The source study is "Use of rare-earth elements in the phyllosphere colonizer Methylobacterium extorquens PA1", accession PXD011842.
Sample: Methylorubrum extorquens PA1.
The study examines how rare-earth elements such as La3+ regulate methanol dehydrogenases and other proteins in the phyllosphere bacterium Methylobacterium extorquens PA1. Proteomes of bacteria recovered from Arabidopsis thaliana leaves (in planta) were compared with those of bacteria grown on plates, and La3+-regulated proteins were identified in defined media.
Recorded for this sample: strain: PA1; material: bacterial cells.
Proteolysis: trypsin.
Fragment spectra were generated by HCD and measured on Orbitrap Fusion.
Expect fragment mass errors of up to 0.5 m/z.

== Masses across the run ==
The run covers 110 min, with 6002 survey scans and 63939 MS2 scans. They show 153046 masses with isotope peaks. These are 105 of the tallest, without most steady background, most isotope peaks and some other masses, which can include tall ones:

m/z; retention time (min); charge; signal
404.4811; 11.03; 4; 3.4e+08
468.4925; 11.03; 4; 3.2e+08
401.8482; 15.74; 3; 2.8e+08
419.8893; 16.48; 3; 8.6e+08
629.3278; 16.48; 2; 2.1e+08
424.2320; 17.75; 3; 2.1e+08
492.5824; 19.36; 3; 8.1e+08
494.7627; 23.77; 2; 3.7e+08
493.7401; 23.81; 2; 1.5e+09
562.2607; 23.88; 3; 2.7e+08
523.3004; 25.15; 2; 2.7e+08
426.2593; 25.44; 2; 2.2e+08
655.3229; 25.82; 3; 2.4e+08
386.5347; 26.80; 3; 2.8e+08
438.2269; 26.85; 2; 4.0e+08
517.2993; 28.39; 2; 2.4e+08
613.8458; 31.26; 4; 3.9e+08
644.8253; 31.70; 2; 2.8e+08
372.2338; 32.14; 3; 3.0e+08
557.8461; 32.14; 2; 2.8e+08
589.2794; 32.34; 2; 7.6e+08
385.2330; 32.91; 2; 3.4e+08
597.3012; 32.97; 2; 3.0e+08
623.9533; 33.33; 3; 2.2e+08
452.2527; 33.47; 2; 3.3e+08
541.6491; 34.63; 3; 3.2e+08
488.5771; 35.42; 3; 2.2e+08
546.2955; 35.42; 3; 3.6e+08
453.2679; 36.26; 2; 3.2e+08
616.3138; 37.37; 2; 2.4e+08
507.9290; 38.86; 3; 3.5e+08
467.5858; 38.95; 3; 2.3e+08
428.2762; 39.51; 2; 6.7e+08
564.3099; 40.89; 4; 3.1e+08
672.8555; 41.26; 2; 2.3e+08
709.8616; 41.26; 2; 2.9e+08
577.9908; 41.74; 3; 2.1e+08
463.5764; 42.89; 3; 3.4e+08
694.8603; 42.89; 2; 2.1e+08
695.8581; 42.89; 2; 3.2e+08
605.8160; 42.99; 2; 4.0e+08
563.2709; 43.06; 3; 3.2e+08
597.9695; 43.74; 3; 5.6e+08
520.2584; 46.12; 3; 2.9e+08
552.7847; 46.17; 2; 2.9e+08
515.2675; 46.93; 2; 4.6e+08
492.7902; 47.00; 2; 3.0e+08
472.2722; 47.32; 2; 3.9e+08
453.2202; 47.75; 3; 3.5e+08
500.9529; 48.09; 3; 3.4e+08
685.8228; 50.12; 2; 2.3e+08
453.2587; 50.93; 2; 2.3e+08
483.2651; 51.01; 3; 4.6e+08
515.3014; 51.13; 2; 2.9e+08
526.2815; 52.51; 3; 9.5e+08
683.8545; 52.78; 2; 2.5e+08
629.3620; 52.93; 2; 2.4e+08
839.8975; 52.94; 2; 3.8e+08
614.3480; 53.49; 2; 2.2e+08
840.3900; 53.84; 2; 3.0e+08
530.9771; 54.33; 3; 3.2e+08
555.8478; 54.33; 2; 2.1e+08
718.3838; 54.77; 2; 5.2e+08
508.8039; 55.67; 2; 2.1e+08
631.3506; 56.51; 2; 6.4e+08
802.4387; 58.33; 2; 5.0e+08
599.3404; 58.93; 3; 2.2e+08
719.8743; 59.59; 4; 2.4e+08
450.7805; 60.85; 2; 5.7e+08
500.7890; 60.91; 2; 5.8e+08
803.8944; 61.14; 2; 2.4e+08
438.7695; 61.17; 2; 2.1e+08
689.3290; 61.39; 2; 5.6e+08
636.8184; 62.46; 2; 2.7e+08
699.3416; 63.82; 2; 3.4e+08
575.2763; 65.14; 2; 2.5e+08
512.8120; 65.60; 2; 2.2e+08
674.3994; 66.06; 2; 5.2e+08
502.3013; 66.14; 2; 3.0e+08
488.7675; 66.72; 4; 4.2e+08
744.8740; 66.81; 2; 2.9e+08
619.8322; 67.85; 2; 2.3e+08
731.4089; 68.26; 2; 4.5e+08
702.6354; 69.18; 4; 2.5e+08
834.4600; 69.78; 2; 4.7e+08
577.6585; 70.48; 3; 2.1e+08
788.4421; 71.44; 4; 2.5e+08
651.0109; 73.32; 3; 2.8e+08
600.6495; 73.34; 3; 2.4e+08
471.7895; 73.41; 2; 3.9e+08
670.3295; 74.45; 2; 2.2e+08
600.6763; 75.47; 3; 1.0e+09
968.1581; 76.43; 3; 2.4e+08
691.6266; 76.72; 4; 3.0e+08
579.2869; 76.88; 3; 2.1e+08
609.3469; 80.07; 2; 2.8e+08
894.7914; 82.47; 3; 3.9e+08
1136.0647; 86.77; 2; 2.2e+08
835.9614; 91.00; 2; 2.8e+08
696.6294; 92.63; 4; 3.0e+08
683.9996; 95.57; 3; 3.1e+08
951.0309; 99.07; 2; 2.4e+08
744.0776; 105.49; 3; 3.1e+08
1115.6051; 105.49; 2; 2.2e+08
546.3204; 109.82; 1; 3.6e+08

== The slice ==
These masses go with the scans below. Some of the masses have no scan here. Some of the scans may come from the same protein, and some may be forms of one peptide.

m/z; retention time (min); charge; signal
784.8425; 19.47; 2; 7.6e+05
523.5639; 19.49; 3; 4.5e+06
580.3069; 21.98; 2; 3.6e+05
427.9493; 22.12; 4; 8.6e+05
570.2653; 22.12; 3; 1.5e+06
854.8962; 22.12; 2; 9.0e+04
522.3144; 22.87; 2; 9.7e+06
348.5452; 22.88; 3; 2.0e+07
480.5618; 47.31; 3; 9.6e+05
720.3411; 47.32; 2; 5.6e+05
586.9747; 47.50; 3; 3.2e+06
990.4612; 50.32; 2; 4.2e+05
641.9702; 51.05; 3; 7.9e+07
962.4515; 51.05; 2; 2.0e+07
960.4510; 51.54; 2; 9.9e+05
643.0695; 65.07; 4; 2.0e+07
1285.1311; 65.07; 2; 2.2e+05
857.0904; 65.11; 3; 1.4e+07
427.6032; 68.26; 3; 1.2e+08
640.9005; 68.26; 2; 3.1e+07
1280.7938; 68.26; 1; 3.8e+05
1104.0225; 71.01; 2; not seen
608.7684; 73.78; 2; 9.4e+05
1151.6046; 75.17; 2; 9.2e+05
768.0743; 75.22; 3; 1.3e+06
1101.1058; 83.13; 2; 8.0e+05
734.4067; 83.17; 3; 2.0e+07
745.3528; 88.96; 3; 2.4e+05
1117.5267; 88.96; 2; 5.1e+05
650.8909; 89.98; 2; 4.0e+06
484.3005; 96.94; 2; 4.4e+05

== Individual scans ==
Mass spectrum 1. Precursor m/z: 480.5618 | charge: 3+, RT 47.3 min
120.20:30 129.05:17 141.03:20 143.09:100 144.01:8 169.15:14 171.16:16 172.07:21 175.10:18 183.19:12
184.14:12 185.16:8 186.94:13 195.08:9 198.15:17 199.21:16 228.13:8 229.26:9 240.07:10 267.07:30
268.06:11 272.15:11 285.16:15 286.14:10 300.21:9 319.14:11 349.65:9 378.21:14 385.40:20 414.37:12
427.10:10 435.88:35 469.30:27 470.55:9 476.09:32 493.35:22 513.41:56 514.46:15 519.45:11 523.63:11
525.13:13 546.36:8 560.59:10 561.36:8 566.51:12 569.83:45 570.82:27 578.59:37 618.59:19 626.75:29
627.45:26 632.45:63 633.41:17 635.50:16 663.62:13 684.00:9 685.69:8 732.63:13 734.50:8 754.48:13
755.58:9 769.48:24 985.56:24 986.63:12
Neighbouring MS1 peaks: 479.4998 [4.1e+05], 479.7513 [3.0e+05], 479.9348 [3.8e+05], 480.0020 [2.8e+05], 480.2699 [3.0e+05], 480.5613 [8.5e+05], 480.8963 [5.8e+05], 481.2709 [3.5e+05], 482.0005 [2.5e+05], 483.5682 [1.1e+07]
Call: GLGGGGGGGVSGFM[+15.9949]TGR
Assignment confidence: 98%
From: Protein-export membrane protein SecG (secG, A0AAX3WHA4, Methylorubrum extorquens)
Assignments: 143.09 -> a2, 513.41 -> b8, 578.59 -> y13²⁺, 435.88 -> y8²⁺, 120.20 -> immonium F, 627.45 -> y5, 175.10 -> y1, 171.16 -> b2, 635.50 -> y15²⁺, 514.46 -> b8 iso1, 285.16 -> b4, 228.13 -> b3

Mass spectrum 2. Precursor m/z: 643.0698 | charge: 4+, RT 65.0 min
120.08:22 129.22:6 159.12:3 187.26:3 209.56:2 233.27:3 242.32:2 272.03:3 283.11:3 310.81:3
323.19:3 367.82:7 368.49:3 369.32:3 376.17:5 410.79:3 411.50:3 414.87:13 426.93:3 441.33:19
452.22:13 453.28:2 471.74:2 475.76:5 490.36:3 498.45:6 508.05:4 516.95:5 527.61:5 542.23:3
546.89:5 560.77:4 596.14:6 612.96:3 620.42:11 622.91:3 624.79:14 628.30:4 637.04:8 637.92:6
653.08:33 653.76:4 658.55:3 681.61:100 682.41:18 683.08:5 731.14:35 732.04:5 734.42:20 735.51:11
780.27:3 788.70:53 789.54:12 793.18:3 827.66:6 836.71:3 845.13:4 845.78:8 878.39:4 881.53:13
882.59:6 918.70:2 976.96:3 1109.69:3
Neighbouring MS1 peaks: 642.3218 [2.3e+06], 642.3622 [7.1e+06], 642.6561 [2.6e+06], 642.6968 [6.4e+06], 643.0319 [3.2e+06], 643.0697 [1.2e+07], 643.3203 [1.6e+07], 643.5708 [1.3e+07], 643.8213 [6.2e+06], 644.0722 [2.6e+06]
Call: HAGGEPANFLDVGGGASPDRVATAFR
Assignment confidence: 99%
From: Succinate--CoA ligase [ADP-forming] subunit beta (mtkA, A0A1S1P402, Methylorubrum extorquens)
Assignments: 681.61 -> y14²⁺, 788.70 -> y16²⁺, 731.14 -> y15²⁺, 653.08 -> y13²⁺, 120.08 -> immonium F, 734.42 -> b8, 441.33 -> b9²⁺, 452.22 -> b5, 881.53 -> b9, 735.51 -> b8 iso1, 620.42 -> b7, 882.59 -> b9 iso1, 845.13 -> y17²⁺, 323.19 -> b4, 1109.69 -> b11, 453.28 -> b5 iso1

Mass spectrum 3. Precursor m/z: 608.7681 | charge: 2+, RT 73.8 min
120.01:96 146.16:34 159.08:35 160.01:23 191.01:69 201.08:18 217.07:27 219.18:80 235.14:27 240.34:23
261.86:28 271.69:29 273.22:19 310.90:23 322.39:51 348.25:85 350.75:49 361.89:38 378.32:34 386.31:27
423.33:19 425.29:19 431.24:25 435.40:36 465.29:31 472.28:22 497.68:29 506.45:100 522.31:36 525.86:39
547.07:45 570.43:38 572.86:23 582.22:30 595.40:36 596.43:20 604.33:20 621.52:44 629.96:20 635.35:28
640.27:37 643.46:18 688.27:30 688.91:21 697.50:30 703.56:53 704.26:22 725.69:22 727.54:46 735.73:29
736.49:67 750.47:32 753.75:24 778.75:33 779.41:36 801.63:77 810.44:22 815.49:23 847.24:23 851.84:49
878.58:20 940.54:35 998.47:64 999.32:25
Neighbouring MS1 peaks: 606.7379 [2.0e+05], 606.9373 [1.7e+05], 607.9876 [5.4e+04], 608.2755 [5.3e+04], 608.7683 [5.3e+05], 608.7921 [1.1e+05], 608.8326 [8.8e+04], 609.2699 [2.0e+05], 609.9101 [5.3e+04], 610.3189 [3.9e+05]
Call: MSFDDN[+0.9840]ALFR
Assignment confidence: 98%
From: Succinate--CoA ligase [ADP-forming] subunit beta (mtkA, A0A1S1P402, Methylorubrum extorquens)
Assignments: 506.45 -> y4, 348.25 -> b3-H2O, 219.18 -> b2, 736.49 -> y6, 998.47 -> y8, 322.39 -> y2, 621.52 -> y5, 435.40 -> y3, 999.32 -> y8 iso1

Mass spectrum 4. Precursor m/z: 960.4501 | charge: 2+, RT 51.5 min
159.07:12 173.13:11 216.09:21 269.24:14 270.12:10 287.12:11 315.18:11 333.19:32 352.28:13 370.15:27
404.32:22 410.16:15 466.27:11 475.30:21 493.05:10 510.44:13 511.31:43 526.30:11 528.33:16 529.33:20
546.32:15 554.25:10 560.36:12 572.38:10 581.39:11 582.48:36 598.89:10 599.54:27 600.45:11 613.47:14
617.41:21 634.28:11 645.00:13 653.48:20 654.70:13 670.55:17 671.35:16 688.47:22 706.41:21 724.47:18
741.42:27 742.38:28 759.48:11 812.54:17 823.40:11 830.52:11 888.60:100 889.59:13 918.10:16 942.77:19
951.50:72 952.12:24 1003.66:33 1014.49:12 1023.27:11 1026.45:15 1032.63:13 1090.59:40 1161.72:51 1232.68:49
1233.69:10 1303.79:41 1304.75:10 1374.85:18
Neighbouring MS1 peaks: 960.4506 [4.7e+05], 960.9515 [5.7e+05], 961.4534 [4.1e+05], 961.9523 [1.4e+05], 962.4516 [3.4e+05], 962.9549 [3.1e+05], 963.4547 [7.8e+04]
Call: QSATGTAAAASDPNAMAAWK
Assignment confidence: 99%
From: TonB family protein (KEC54_09275, A0AAX3WMB3, Methylorubrum extorquens)
Assignments: 888.60 -> y8, 951.50 -> precursor-H2O²⁺, 1161.72 -> y11, 1232.68 -> y12, 1303.79 -> y13, 1090.59 -> y10, 1003.66 -> y9, 333.19 -> y2, 742.38 -> b9-NH3, 370.15 -> b4-H2O, 741.42 -> b9-H2O, 688.47 -> b8, 404.32 -> y3, 475.30 -> y4, 617.41 -> b7, 216.09 -> b2, 529.33 -> b6-NH3, 1374.85 -> y14, 812.54 -> b10-H2O, 670.55 -> b8-H2O, 528.33 -> b6-H2O, 546.32 -> b6, 269.24 -> b3-H2O, 1032.63 -> b12, 889.59 -> y8 iso1, 1014.49 -> b12-H2O, 159.07 -> immonium W, 759.48 -> b9, 581.39 -> y11²⁺, 287.12 -> b3, 830.52 -> b10, 1304.75 -> y13 iso1, 1233.69 -> y12 iso1

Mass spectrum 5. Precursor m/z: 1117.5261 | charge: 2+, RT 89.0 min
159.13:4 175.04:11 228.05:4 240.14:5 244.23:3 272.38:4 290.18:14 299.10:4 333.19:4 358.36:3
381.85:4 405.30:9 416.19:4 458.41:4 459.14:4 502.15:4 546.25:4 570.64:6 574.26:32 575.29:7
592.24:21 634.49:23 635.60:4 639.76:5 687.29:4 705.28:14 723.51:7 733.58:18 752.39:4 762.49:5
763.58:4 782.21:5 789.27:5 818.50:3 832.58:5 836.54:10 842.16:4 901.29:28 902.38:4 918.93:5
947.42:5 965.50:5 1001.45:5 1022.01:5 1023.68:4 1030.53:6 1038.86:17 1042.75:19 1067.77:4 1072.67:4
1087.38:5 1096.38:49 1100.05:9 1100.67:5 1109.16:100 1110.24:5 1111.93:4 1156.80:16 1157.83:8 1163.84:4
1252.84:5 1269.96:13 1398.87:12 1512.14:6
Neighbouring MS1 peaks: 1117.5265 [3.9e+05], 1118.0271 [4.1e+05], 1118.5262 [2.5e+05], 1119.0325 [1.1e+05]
Call: [+43.0058]-DC[+57.0215]DGTMLEINPLVVTKDDR
Assignment confidence: 85%
From: Succinate--CoA ligase [ADP-forming] subunit beta (mtkA, A0A1S1P402, Methylorubrum extorquens)
Assignments: 574.26 -> b5-H2O, 901.29 -> y16²⁺, 634.49 -> y5, 592.24 -> b5, 1042.75 -> y9, 733.58 -> y6, 1038.86 -> y18²⁺, 1156.80 -> y10, 290.18 -> y2, 705.28 -> b6-H2O, 1269.96 -> y11, 1398.87 -> y12, 175.04 -> y1, 836.54 -> b7, 405.30 -> y3, 1157.83 -> y10 iso1, 575.29 -> b5-H2O iso1, 723.51 -> b6, 1512.14 -> y13, 947.42 -> b8-H2O, 832.58 -> y7, 965.50 -> b8, 1252.84 -> y11-NH3, 416.19 -> b3-H2O, 159.13 -> b1, 272.38 -> y2-H2O, 818.50 -> b7-H2O

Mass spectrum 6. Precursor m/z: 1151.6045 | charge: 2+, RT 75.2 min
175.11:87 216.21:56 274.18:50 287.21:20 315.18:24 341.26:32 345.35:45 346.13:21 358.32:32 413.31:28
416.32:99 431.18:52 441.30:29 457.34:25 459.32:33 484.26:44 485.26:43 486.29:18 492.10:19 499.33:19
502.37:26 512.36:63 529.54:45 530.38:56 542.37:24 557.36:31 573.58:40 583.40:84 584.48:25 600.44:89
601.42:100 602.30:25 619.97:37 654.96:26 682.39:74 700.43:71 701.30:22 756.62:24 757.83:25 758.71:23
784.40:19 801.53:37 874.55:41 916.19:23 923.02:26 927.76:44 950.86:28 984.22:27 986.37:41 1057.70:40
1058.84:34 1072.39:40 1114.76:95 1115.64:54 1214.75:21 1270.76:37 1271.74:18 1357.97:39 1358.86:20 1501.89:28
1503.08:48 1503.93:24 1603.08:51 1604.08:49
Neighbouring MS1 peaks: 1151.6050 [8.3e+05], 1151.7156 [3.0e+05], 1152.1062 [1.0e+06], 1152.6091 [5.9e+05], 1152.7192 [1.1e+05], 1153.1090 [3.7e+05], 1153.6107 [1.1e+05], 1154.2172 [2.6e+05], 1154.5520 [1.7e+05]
Call: SGAVSGAAVTGSSGVGAIDSAALAAVR
Assignment confidence: 99%
From: TonB family protein (KEC54_09275, A0AAX3WMB3, Methylorubrum extorquens)
Assignments: 601.42 -> b8, 416.32 -> y4, 1114.76 -> y12, 600.44 -> y6, 175.11 -> y1, 583.40 -> b8-H2O, 682.39 -> b9-H2O, 700.43 -> b9, 512.36 -> b7-H2O, 530.38 -> b7, 216.21 -> b3, 1115.64 -> y12 iso1, 1603.08 -> y18, 274.18 -> y2, 1604.08 -> y18 iso1, 529.54 -> y5, 345.35 -> y3, 1057.70 -> y11, 1357.97 -> y15, 1270.76 -> y14, 801.53 -> b10, 459.32 -> b6, 441.30 -> b6-H2O, 1501.89 -> y17, 502.37 -> a7, 584.48 -> b8-H2O iso1, 602.30 -> b8 iso1, 315.18 -> b4, 701.30 -> b9 iso1, 1358.86 -> y15 iso1, 287.21 -> a4, 1271.74 -> y14 iso1

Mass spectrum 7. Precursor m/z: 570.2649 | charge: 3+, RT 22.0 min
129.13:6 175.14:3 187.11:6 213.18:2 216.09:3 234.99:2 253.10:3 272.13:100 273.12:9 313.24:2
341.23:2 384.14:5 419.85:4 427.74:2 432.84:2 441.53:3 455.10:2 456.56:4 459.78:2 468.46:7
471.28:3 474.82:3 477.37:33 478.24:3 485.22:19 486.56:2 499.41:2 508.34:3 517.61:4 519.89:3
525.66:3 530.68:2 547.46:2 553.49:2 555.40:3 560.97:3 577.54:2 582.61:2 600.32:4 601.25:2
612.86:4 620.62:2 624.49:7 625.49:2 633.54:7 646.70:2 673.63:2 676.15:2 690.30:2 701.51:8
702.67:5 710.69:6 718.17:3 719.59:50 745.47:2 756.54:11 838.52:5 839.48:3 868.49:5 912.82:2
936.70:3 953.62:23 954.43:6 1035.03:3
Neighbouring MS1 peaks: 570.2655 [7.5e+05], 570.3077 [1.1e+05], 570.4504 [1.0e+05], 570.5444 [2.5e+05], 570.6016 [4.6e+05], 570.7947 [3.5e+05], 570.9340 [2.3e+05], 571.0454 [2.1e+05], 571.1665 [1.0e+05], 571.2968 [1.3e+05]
Call: RNIADMHDPSQGDPR
Assignment confidence: 98%
From: Succinate--CoA ligase [ADP-forming] subunit beta (mtkA, A0A1S1P402, Methylorubrum extorquens)
Assignments: 272.13 -> y2, 719.59 -> b13²⁺, 477.37 -> b8²⁺, 953.62 -> b8, 756.54 -> y7, 701.51 -> b6, 633.54 -> b11²⁺, 954.43 -> b8 iso1, 838.52 -> b7, 702.67 -> b6 iso1, 419.85 -> b7²⁺, 175.14 -> y1

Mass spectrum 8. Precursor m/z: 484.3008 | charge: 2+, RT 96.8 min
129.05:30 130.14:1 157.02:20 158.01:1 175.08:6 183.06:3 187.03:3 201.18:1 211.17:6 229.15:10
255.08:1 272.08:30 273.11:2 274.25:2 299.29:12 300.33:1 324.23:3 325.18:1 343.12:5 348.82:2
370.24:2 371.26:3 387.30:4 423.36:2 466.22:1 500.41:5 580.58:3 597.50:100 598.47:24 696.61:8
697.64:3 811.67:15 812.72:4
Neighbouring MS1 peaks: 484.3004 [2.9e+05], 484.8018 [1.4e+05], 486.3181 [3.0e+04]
Call: [+43.0058]-IDVPLIVR
Assignment confidence: 85%
From: Succinate--CoA ligase [ADP-forming] subunit beta (mtkA, A0A1S1P402, Methylorubrum extorquens)
Assignments: 597.50 -> y5, 129.05 -> a1, 272.08 -> b2, 598.47 -> y5 iso1, 157.02 -> b1, 811.67 -> y7, 299.29 -> y5²⁺, 696.61 -> y6, 175.08 -> y1, 500.41 -> y4, 343.12 -> a3, 812.72 -> y7 iso1, 387.30 -> y3, 580.58 -> y5-NH3, 371.26 -> b3, 697.64 -> y6 iso1, 274.25 -> y2, 348.82 -> y6²⁺

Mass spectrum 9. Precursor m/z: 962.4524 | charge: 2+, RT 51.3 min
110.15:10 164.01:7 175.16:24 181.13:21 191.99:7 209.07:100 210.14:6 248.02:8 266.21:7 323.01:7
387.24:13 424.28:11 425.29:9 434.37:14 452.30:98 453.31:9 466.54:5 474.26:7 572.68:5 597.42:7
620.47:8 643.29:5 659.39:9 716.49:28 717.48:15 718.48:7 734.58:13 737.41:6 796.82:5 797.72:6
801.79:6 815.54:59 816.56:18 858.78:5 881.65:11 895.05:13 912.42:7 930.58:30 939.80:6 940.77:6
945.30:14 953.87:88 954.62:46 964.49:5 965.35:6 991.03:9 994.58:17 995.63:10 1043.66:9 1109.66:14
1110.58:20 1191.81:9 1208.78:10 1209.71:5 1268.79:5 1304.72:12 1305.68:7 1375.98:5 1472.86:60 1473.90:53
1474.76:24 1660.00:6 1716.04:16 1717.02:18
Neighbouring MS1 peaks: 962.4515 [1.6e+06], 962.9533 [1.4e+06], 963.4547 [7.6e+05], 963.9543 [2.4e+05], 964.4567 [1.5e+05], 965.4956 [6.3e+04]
Relative to scan 2, the neutral mass is about 645.36 Da lighter. Recurring here: scan 2's b5, b7, b8, b9 and b11.
Call: HAGGEPANFLDVGGGASPDR
Assignment confidence: 99%
From: Succinate--CoA ligase [ADP-forming] subunit beta (mtkA, A0A1S1P402, Methylorubrum extorquens)
Assignments: 209.07 -> b2, 452.30 -> b5, 953.87 -> precursor-H2O²⁺, 1472.86 -> y15, 815.54 -> y9, 1473.90 -> y15 iso1, 930.58 -> y10, 716.49 -> y8 or b8-H2O, 175.16 -> y1, 181.13 -> a2, 1717.02 -> y18 iso1, 816.56 -> y9 iso1, 994.58 -> b10, 1716.04 -> y18, 1109.66 -> b11, 434.37 -> b5-H2O, 387.24 -> y3, 734.58 -> b8, 1304.72 -> y13, 424.28 -> a5, 881.65 -> b9, 995.63 -> b10 iso1, 1208.78 -> b12, 659.39 -> y7, 1043.66 -> y11, 453.31 -> b5 iso1, 1191.81 -> b12-NH3, 620.47 -> b7, 266.21 -> b3, 912.42 -> y10-H2O, 474.26 -> y4, 801.79 -> y16²⁺, 1209.71 -> b12 iso1, 1375.98 -> y14, 858.78 -> y18²⁺

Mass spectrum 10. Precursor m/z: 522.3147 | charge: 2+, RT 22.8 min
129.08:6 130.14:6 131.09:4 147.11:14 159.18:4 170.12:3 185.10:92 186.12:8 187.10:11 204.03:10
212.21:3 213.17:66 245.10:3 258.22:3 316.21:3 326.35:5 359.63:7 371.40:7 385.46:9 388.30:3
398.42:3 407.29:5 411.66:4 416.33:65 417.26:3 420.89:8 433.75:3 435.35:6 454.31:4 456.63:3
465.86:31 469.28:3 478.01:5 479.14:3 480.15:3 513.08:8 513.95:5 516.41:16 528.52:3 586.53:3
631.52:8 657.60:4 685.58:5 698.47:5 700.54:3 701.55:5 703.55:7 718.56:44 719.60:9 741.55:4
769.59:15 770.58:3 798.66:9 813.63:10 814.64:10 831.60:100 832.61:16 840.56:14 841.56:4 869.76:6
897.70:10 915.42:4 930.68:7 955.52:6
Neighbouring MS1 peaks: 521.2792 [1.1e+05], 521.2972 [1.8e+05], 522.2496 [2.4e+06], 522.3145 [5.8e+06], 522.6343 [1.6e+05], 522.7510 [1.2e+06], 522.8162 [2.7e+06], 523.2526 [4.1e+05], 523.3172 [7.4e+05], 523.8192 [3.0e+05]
Call: LVLSDRNVK
Assignment confidence: 99%
From: Succinate--CoA ligase [ADP-forming] subunit beta (mtkA, A0A1S1P402, Methylorubrum extorquens)
Assignments: 831.60 -> y7, 185.10 -> a2, 213.17 -> b2, 416.33 -> y7²⁺, 718.56 -> y6, 465.86 -> y8²⁺, 832.61 -> y7 iso1, 516.41 -> y4, 147.11 -> y1, 814.64 -> y7-NH3, 897.70 -> b8, 813.63 -> y7-H2O, 719.60 -> y6 iso1, 798.66 -> b7, 385.46 -> a4, 631.52 -> y5, 930.68 -> y8, 326.35 -> b3, 701.55 -> y6-NH3, 700.54 -> y6-H2O, 528.52 -> b5

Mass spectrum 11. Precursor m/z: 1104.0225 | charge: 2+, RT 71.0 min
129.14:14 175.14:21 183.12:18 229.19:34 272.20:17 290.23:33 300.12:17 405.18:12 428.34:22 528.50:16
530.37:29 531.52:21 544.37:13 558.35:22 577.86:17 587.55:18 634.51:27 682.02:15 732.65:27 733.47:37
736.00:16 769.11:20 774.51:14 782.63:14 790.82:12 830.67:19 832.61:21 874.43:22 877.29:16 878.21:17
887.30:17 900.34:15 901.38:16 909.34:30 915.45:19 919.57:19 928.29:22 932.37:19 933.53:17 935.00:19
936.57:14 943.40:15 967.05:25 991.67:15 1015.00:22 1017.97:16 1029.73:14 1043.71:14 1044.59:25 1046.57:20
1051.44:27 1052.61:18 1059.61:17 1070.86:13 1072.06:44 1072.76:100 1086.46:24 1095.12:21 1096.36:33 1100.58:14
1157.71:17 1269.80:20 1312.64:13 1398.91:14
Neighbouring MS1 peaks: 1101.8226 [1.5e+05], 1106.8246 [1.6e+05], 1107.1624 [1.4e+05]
Against scan 5, the neutral mass is about 27.01 Da lighter. The peaks in common include that scan's y1, y2, y3, y5, y6, y7, y11 and y12.
Call: DC[+57.0215]DGTM[+15.9949]LEINPLVVTKDDR
Assignment confidence: 99%
From: Succinate--CoA ligase [ADP-forming] subunit beta (mtkA, A0A1S1P402, Methylorubrum extorquens)
Assignments: 733.47 -> y6, 290.23 -> y2, 909.34 -> y16²⁺, 1051.44 -> b9, 634.51 -> y5, 1095.12 -> precursor-H2O²⁺, 175.14 -> y1, 832.61 -> y7, 1046.57 -> y18²⁺, 1269.80 -> y11, 1052.61 -> b9 iso1, 272.20 -> y2-H2O, 1398.91 -> y12, 405.18 -> y3

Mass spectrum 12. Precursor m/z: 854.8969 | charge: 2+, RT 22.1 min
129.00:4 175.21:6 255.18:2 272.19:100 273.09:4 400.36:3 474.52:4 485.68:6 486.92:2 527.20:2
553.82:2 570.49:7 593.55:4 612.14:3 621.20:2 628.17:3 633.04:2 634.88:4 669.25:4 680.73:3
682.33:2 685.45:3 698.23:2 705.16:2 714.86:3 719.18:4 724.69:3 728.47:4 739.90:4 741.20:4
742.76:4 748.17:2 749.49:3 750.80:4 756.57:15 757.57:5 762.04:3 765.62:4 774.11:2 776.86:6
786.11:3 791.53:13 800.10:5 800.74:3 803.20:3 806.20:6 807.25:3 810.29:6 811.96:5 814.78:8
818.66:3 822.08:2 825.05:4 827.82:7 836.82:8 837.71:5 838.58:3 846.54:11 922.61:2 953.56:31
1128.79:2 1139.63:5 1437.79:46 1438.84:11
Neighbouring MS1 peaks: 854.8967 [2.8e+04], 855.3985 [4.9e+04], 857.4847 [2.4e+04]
Same neutral mass as scan 7, at another charge and at about the same time. Shared peaks include scan 7's b8, y1, y2 and y7.
Call: RNIADMHDPSQGDPR
Assignment confidence: 99%
From: Succinate--CoA ligase [ADP-forming] subunit beta (mtkA, A0A1S1P402, Methylorubrum extorquens)
Assignments: 272.19 -> y2, 1437.79 -> b13, 953.56 -> b8, 756.57 -> y7, 175.21 -> y1, 757.57 -> y7 iso1, 1139.63 -> y10

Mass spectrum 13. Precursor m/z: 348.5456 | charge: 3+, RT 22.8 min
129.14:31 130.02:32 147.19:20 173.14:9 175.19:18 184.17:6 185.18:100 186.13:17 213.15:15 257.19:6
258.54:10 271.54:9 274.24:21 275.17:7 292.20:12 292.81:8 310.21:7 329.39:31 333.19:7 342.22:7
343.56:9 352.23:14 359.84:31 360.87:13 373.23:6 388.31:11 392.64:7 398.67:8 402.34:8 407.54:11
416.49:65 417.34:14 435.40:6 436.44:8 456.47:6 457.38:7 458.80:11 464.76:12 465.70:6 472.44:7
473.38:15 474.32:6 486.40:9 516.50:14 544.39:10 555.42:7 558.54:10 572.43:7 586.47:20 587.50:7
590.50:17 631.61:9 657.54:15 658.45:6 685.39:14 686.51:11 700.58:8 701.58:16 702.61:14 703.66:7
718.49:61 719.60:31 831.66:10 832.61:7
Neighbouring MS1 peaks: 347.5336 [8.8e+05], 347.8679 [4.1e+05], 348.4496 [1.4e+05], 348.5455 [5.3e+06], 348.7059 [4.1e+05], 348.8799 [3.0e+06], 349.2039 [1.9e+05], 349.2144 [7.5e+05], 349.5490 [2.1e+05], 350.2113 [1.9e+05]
The same neutral mass as scan 10, at another charge and at about the same time. Shared peaks include that scan's b2, y1, y4, y5, y6, y7 and y7²⁺.
Call: LVLSDRNVK
Assignment confidence: 99%
From: Succinate--CoA ligase [ADP-forming] subunit beta (mtkA, A0A1S1P402, Methylorubrum extorquens)
Assignments: 185.18 -> a2, 416.49 -> y7²⁺, 718.49 -> y6, 719.60 -> y6 iso1, 359.84 -> y6²⁺, 129.14 -> y1-H2O, 147.19 -> y1, 213.15 -> b2, 516.50 -> y4, 831.66 -> y7, 173.14 -> y4³⁺, 631.61 -> y5, 832.61 -> y7 iso1

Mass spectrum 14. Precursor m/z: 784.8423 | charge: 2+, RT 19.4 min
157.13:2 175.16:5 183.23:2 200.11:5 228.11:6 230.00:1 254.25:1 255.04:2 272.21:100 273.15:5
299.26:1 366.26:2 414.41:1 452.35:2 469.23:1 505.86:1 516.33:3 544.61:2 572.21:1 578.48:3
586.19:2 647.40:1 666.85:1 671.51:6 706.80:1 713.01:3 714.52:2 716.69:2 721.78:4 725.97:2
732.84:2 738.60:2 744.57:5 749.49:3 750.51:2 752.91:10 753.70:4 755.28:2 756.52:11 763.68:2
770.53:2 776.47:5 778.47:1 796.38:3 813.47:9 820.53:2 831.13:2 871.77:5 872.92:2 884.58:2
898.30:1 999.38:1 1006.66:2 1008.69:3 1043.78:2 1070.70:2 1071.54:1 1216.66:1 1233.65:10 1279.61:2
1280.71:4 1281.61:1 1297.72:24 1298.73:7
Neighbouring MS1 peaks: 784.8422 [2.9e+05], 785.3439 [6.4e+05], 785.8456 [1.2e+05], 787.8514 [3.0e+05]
Compared with scan 7, the neutral mass is about 140.10 Da lighter. Shared peaks include scan 7's y1, y2 and y7. Moved by the same mass: that scan's b8 to 813.47 (b7 here).
Call: NIADM[+15.9949]HDPSQGDPR
Assignment confidence: 99%
From: Succinate--CoA ligase [ADP-forming] subunit beta (mtkA, A0A1S1P402, Methylorubrum extorquens)
Assignments: 272.21 -> y2, 1297.72 -> b12, 756.52 -> y7, 813.47 -> b7, 1298.73 -> b12 iso1, 671.51 -> y12²⁺, 228.11 -> b2, 175.16 -> y1, 200.11 -> a2, 1280.71 -> b12-NH3, 1008.69 -> y9, 578.48 -> y10²⁺, 796.38 -> b7-NH3, 1279.61 -> b12-H2O, 1281.61 -> b12-NH3 iso1

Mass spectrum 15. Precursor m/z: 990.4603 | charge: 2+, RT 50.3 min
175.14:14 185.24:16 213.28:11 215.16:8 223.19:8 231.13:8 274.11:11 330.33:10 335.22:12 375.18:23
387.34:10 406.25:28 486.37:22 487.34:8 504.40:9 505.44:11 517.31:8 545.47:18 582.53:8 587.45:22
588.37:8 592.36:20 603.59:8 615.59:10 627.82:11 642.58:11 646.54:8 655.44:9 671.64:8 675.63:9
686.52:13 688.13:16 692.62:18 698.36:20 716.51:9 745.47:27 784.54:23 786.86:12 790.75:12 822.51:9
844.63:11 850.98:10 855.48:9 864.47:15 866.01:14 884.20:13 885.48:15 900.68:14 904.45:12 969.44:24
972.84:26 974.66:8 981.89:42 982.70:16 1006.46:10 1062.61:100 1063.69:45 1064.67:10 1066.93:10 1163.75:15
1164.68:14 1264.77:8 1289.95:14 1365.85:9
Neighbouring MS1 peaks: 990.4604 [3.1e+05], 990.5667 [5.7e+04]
Call: VLTGDTETTPSGGATWAC[+57.0215]R
Assignment confidence: 99%
From: Xanthine dehydrogenase family protein (KEC54_07245, A0AAX3WIM0, Methylorubrum extorquens)
Assignments: 1062.61 -> y10, 1063.69 -> y10 iso1, 981.89 -> precursor-H2O²⁺, 406.25 -> y3, 486.37 -> b5, 587.45 -> b6, 698.36 -> b7-H2O, 592.36 -> y4, 185.24 -> a2, 1163.75 -> y11, 175.14 -> y1, 335.22 -> y2, 213.28 -> b2, 716.51 -> b7, 1264.77 -> y12, 582.53 -> y11²⁺, 487.34 -> b5 iso1, 588.37 -> b6 iso1

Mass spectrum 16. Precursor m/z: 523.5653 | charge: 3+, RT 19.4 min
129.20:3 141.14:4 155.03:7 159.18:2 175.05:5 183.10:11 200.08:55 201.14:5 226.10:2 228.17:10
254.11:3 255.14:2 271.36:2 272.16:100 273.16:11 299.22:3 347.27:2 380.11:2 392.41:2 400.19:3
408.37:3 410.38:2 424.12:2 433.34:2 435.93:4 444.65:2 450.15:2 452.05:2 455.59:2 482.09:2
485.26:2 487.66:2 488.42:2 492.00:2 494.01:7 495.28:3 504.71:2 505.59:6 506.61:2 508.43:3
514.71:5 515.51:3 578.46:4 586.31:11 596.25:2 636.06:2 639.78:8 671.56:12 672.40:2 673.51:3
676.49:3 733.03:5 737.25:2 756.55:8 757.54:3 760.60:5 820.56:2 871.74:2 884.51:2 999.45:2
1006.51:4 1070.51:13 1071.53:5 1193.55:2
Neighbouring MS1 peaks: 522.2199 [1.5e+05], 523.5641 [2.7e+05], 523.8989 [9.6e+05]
The same neutral mass as scan 14, at another charge and at about the same time. The peaks in common include scan 14's b2, y1, y2, y7, y10²⁺ and y12²⁺.
Call: NIADM[+15.9949]HDPSQGDPR
Assignment confidence: 99%
From: Succinate--CoA ligase [ADP-forming] subunit beta (mtkA, A0A1S1P402, Methylorubrum extorquens)
Assignments: 272.16 -> y2, 200.08 -> a2, 671.56 -> y12²⁺, 228.17 -> b2, 756.55 -> y7, 175.05 -> y1, 578.46 -> y10²⁺, 757.54 -> y7 iso1, 299.22 -> b3, 636.06 -> y11²⁺, 504.71 -> y9²⁺

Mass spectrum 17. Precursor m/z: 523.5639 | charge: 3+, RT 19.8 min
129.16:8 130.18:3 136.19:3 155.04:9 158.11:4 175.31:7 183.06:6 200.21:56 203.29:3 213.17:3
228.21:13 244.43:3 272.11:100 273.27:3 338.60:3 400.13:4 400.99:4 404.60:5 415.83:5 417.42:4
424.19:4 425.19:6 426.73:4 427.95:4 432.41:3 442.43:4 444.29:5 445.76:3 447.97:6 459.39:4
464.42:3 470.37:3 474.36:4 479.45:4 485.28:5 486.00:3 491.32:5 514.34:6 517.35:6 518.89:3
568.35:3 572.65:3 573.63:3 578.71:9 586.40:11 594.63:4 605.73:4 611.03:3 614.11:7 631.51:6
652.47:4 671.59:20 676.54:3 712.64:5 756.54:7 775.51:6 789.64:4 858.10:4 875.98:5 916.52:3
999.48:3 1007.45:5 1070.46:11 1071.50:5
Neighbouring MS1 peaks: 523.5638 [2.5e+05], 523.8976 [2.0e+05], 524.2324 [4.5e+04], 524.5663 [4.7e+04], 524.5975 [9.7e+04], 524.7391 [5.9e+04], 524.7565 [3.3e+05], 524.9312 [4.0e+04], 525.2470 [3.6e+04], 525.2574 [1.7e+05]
The same neutral mass as scan 14, in a different charge state and at about the same time. Shared peaks include that scan's b2, y1, y2, y7, y10²⁺ and y12²⁺.
Call: NIADM[+15.9949]HDPSQGDPR
Assignment confidence: 95%
From: Succinate--CoA ligase [ADP-forming] subunit beta (mtkA, A0A1S1P402, Methylorubrum extorquens)
Assignments: 272.11 -> y2, 200.21 -> a2, 671.59 -> y12²⁺, 228.21 -> b2, 578.71 -> y10²⁺, 756.54 -> y7, 175.31 -> y1, 444.29 -> y4

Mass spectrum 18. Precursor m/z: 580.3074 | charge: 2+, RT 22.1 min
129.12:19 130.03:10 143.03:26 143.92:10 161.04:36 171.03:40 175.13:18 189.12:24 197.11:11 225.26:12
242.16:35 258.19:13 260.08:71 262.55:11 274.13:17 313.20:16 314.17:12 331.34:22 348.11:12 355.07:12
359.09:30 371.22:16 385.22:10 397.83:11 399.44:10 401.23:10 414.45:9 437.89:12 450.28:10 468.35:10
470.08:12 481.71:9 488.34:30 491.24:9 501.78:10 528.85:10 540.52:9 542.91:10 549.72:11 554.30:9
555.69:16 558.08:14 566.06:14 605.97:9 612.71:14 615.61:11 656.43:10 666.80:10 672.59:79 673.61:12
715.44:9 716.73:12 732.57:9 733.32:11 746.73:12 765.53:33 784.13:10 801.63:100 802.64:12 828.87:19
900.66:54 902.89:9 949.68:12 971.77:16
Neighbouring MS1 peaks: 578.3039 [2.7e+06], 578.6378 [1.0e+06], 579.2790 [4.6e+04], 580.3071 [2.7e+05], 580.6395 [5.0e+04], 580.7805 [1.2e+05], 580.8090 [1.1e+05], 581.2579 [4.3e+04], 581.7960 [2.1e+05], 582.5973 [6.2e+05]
Call: TSAVEGNQVVR
Assignment confidence: 99%
From: Xanthine dehydrogenase family protein (KEC54_07245, A0AAX3WIM0, Methylorubrum extorquens)
Assignments: 801.63 -> y7, 672.59 -> y6, 260.08 -> b3, 900.66 -> y8, 171.03 -> b2-H2O, 161.04 -> a2, 242.16 -> b3-H2O, 488.34 -> b5, 359.09 -> b4, 189.12 -> b2, 331.34 -> a4, 175.13 -> y1, 274.13 -> y2, 971.77 -> y9, 673.61 -> y6 iso1, 802.64 -> y7 iso1, 615.61 -> y5, 401.23 -> y7²⁺

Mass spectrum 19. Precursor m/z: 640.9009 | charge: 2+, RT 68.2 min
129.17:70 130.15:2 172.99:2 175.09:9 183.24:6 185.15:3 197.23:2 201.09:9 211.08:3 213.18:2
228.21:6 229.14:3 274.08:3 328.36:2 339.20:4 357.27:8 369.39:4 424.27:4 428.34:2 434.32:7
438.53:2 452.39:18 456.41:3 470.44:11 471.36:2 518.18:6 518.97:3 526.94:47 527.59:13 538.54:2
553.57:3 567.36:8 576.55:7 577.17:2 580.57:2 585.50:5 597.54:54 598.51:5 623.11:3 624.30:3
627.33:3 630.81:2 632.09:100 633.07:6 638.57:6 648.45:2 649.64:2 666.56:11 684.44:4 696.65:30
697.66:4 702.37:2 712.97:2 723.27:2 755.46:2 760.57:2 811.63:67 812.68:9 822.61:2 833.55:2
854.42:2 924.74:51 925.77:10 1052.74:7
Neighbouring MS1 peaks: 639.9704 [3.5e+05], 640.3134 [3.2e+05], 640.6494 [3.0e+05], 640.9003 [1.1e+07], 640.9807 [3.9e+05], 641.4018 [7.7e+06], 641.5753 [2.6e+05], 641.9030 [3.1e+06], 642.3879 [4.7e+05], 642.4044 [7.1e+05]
Against scan 8, this peptide measures about 313.20 Da heavier. The peaks in common include scan 8's y1, y5, y6 and y7. Shifted by that mass: that scan's b1 to 470.44 (b4 here), b2 to 585.50 (b5 here), b3 to 684.44 (b6 here).
Call: EVKIDVPLIVR
Assignment confidence: 99%
From: Succinate--CoA ligase [ADP-forming] subunit beta (mtkA, A0A1S1P402, Methylorubrum extorquens)
Assignments: 632.09 -> precursor-H2O²⁺, 811.63 -> y7, 597.54 -> y5, 924.74 -> y8, 526.94 -> y9²⁺, 696.65 -> y6, 452.39 -> b4-H2O, 470.44 -> b4, 666.56 -> b6-H2O, 925.77 -> y8 iso1, 812.68 -> y7 iso1, 201.09 -> a2, 175.09 -> y1, 567.36 -> b5-H2O, 357.27 -> b3, 1052.74 -> y9, 576.55 -> y10²⁺, 598.51 -> y5 iso1, 585.50 -> b5, 697.66 -> y6 iso1, 369.39 -> y3-H2O, 684.44 -> b6, 471.36 -> b4 iso1, 580.57 -> y5-NH3

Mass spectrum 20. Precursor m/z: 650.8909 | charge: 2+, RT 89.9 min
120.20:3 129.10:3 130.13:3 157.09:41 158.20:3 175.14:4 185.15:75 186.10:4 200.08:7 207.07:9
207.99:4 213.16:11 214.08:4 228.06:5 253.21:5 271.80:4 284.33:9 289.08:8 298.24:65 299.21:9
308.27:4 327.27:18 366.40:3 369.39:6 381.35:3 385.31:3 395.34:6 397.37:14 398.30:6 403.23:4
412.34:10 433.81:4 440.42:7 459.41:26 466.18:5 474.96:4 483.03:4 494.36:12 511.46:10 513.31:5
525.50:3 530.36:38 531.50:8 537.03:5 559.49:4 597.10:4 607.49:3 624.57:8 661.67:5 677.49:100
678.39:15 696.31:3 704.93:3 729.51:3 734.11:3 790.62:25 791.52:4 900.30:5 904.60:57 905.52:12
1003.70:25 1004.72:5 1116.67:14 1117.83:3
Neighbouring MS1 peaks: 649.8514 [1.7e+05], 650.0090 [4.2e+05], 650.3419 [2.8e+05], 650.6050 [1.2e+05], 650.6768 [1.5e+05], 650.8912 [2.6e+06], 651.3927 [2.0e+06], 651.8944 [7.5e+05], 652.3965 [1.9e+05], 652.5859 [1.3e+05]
Call: AILVNIFAGINR
Assignment confidence: 99%
From: Succinate--CoA ligase [ADP-forming] subunit beta (mtkA, A0A1S1P402, Methylorubrum extorquens)
Assignments: 677.49 -> y6, 185.15 -> b2, 298.24 -> b3, 904.60 -> y8, 157.09 -> a2 or y1-H2O, 530.36 -> y5, 459.41 -> y4, 1003.70 -> y9, 790.62 -> y7, 678.39 -> y6 iso1, 397.37 -> b4, 1116.67 -> y10, 494.36 -> b5-NH3, 905.52 -> y8 iso1, 511.46 -> b5, 531.50 -> y5 iso1, 624.57 -> b6, 369.39 -> a4, 513.31 -> y5-NH3, 1004.72 -> y9 iso1, 175.14 -> y1, 791.52 -> y7 iso1, 607.49 -> b6-NH3, 1117.83 -> y10 iso1, 385.31 -> y3-NH3, 120.20 -> immonium F

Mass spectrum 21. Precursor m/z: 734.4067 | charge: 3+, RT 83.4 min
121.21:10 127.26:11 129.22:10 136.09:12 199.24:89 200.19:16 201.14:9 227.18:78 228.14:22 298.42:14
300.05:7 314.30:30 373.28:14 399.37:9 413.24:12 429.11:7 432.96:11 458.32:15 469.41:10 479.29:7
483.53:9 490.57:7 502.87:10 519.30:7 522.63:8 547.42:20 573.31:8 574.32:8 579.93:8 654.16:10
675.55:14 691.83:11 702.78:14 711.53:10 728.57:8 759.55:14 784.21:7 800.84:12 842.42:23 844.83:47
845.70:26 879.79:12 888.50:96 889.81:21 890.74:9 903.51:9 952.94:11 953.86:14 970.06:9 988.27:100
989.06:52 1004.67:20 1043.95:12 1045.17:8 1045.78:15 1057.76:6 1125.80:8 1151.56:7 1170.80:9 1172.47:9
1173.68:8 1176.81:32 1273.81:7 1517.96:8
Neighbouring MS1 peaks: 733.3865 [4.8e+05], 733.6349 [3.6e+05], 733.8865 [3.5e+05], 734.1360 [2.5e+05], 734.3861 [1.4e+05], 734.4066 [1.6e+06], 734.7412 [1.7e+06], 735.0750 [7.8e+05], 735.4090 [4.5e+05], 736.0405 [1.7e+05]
Call: ILAESGLDLITADTLTEAARK
Assignment confidence: 90%
From: Succinate--CoA ligase [ADP-forming] subunit beta (mtkA, A0A1S1P402, Methylorubrum extorquens)
Assignments: 988.27 -> y19²⁺, 199.24 -> a2, 227.18 -> b2, 844.83 -> y16²⁺, 1176.81 -> y11, 1004.67 -> y9, 298.42 -> b3, 675.55 -> y6, 759.55 -> y14²⁺, 952.94 -> y18²⁺, 129.22 -> y1-H2O, 502.87 -> y9²⁺, 399.37 -> a4, 579.93 -> y11-H2O²⁺, 728.57 -> precursor-H2O³⁺, 1517.96 -> y14, 1057.76 -> y10-H2O

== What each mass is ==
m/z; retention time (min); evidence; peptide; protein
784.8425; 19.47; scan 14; NIADM[+15.9949]HDPSQGDPR; mtkA
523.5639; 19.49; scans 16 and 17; NIADM[+15.9949]HDPSQGDPR; mtkA
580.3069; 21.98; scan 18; TSAVEGNQVVR; Xanthine dehydrogenase family protein (A0AAX3WIM0)
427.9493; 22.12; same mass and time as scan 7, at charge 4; RNIADMHDPSQGDPR; mtkA
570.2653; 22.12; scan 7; RNIADMHDPSQGDPR; mtkA
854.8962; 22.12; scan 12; RNIADMHDPSQGDPR; mtkA
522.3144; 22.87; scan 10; LVLSDRNVK; mtkA
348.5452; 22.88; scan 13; LVLSDRNVK; mtkA
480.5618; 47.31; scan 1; GLGGGGGGGVSGFM[+15.9949]TGR; secG
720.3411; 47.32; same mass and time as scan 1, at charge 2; GLGGGGGGGVSGFM[+15.9949]TGR; secG
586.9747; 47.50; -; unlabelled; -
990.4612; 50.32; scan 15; VLTGDTETTPSGGATWAC[+57.0215]R; Xanthine dehydrogenase family protein (A0AAX3WIM0)
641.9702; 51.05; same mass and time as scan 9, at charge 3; HAGGEPANFLDVGGGASPDR; mtkA
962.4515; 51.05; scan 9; HAGGEPANFLDVGGGASPDR; mtkA
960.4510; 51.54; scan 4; QSATGTAAAASDPNAMAAWK; TonB family protein (A0AAX3WMB3)
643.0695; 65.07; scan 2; HAGGEPANFLDVGGGASPDRVATAFR; mtkA
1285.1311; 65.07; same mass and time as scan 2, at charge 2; HAGGEPANFLDVGGGASPDRVATAFR; mtkA
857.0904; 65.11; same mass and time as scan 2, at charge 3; HAGGEPANFLDVGGGASPDRVATAFR; mtkA
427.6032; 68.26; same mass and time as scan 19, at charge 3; EVKIDVPLIVR; mtkA
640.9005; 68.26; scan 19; EVKIDVPLIVR; mtkA
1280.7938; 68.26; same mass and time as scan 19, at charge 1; EVKIDVPLIVR; mtkA
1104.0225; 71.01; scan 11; DC[+57.0215]DGTM[+15.9949]LEINPLVVTKDDR; mtkA
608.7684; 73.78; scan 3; MSFDDN[+0.9840]ALFR; mtkA
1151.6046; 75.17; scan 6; SGAVSGAAVTGSSGVGAIDSAALAAVR; TonB family protein (A0AAX3WMB3)
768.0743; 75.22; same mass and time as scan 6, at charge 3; SGAVSGAAVTGSSGVGAIDSAALAAVR; TonB family protein (A0AAX3WMB3)
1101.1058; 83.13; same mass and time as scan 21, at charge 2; ILAESGLDLITADTLTEAARK; mtkA
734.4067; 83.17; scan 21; ILAESGLDLITADTLTEAARK; mtkA
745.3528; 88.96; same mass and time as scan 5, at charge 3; [+43.0058]-DC[+57.0215]DGTMLEINPLVVTKDDR; mtkA
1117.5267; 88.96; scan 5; [+43.0058]-DC[+57.0215]DGTMLEINPLVVTKDDR; mtkA
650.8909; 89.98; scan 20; AILVNIFAGINR; mtkA
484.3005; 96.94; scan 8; [+43.0058]-IDVPLIVR; mtkA

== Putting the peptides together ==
- Scans 2, 3, 5, 7, 8, 9, 10, 11, 12, 13, 14, 16, 17, 19, 20 and 21: 11 peptides of Succinate--CoA ligase [ADP-forming] subunit beta (mtkA, A0A1S1P402, Methylorubrum extorquens). These scans cover residues 190-208, 216-225, 227-241, 278-324, 338-348 and 360-380 of its 390 residues.
- Scans 4 and 6: 2 peptides of TonB family protein (KEC54_09275, A0AAX3WMB3, Methylorubrum extorquens). These scans cover residues 261-280 and 313-339 of its 366 residues.
- Scans 15 and 18: 2 peptides of Xanthine dehydrogenase family protein (KEC54_07245, A0AAX3WIM0, Methylorubrum extorquens). These scans cover residues 337-347 and 536-554 of its 792 residues.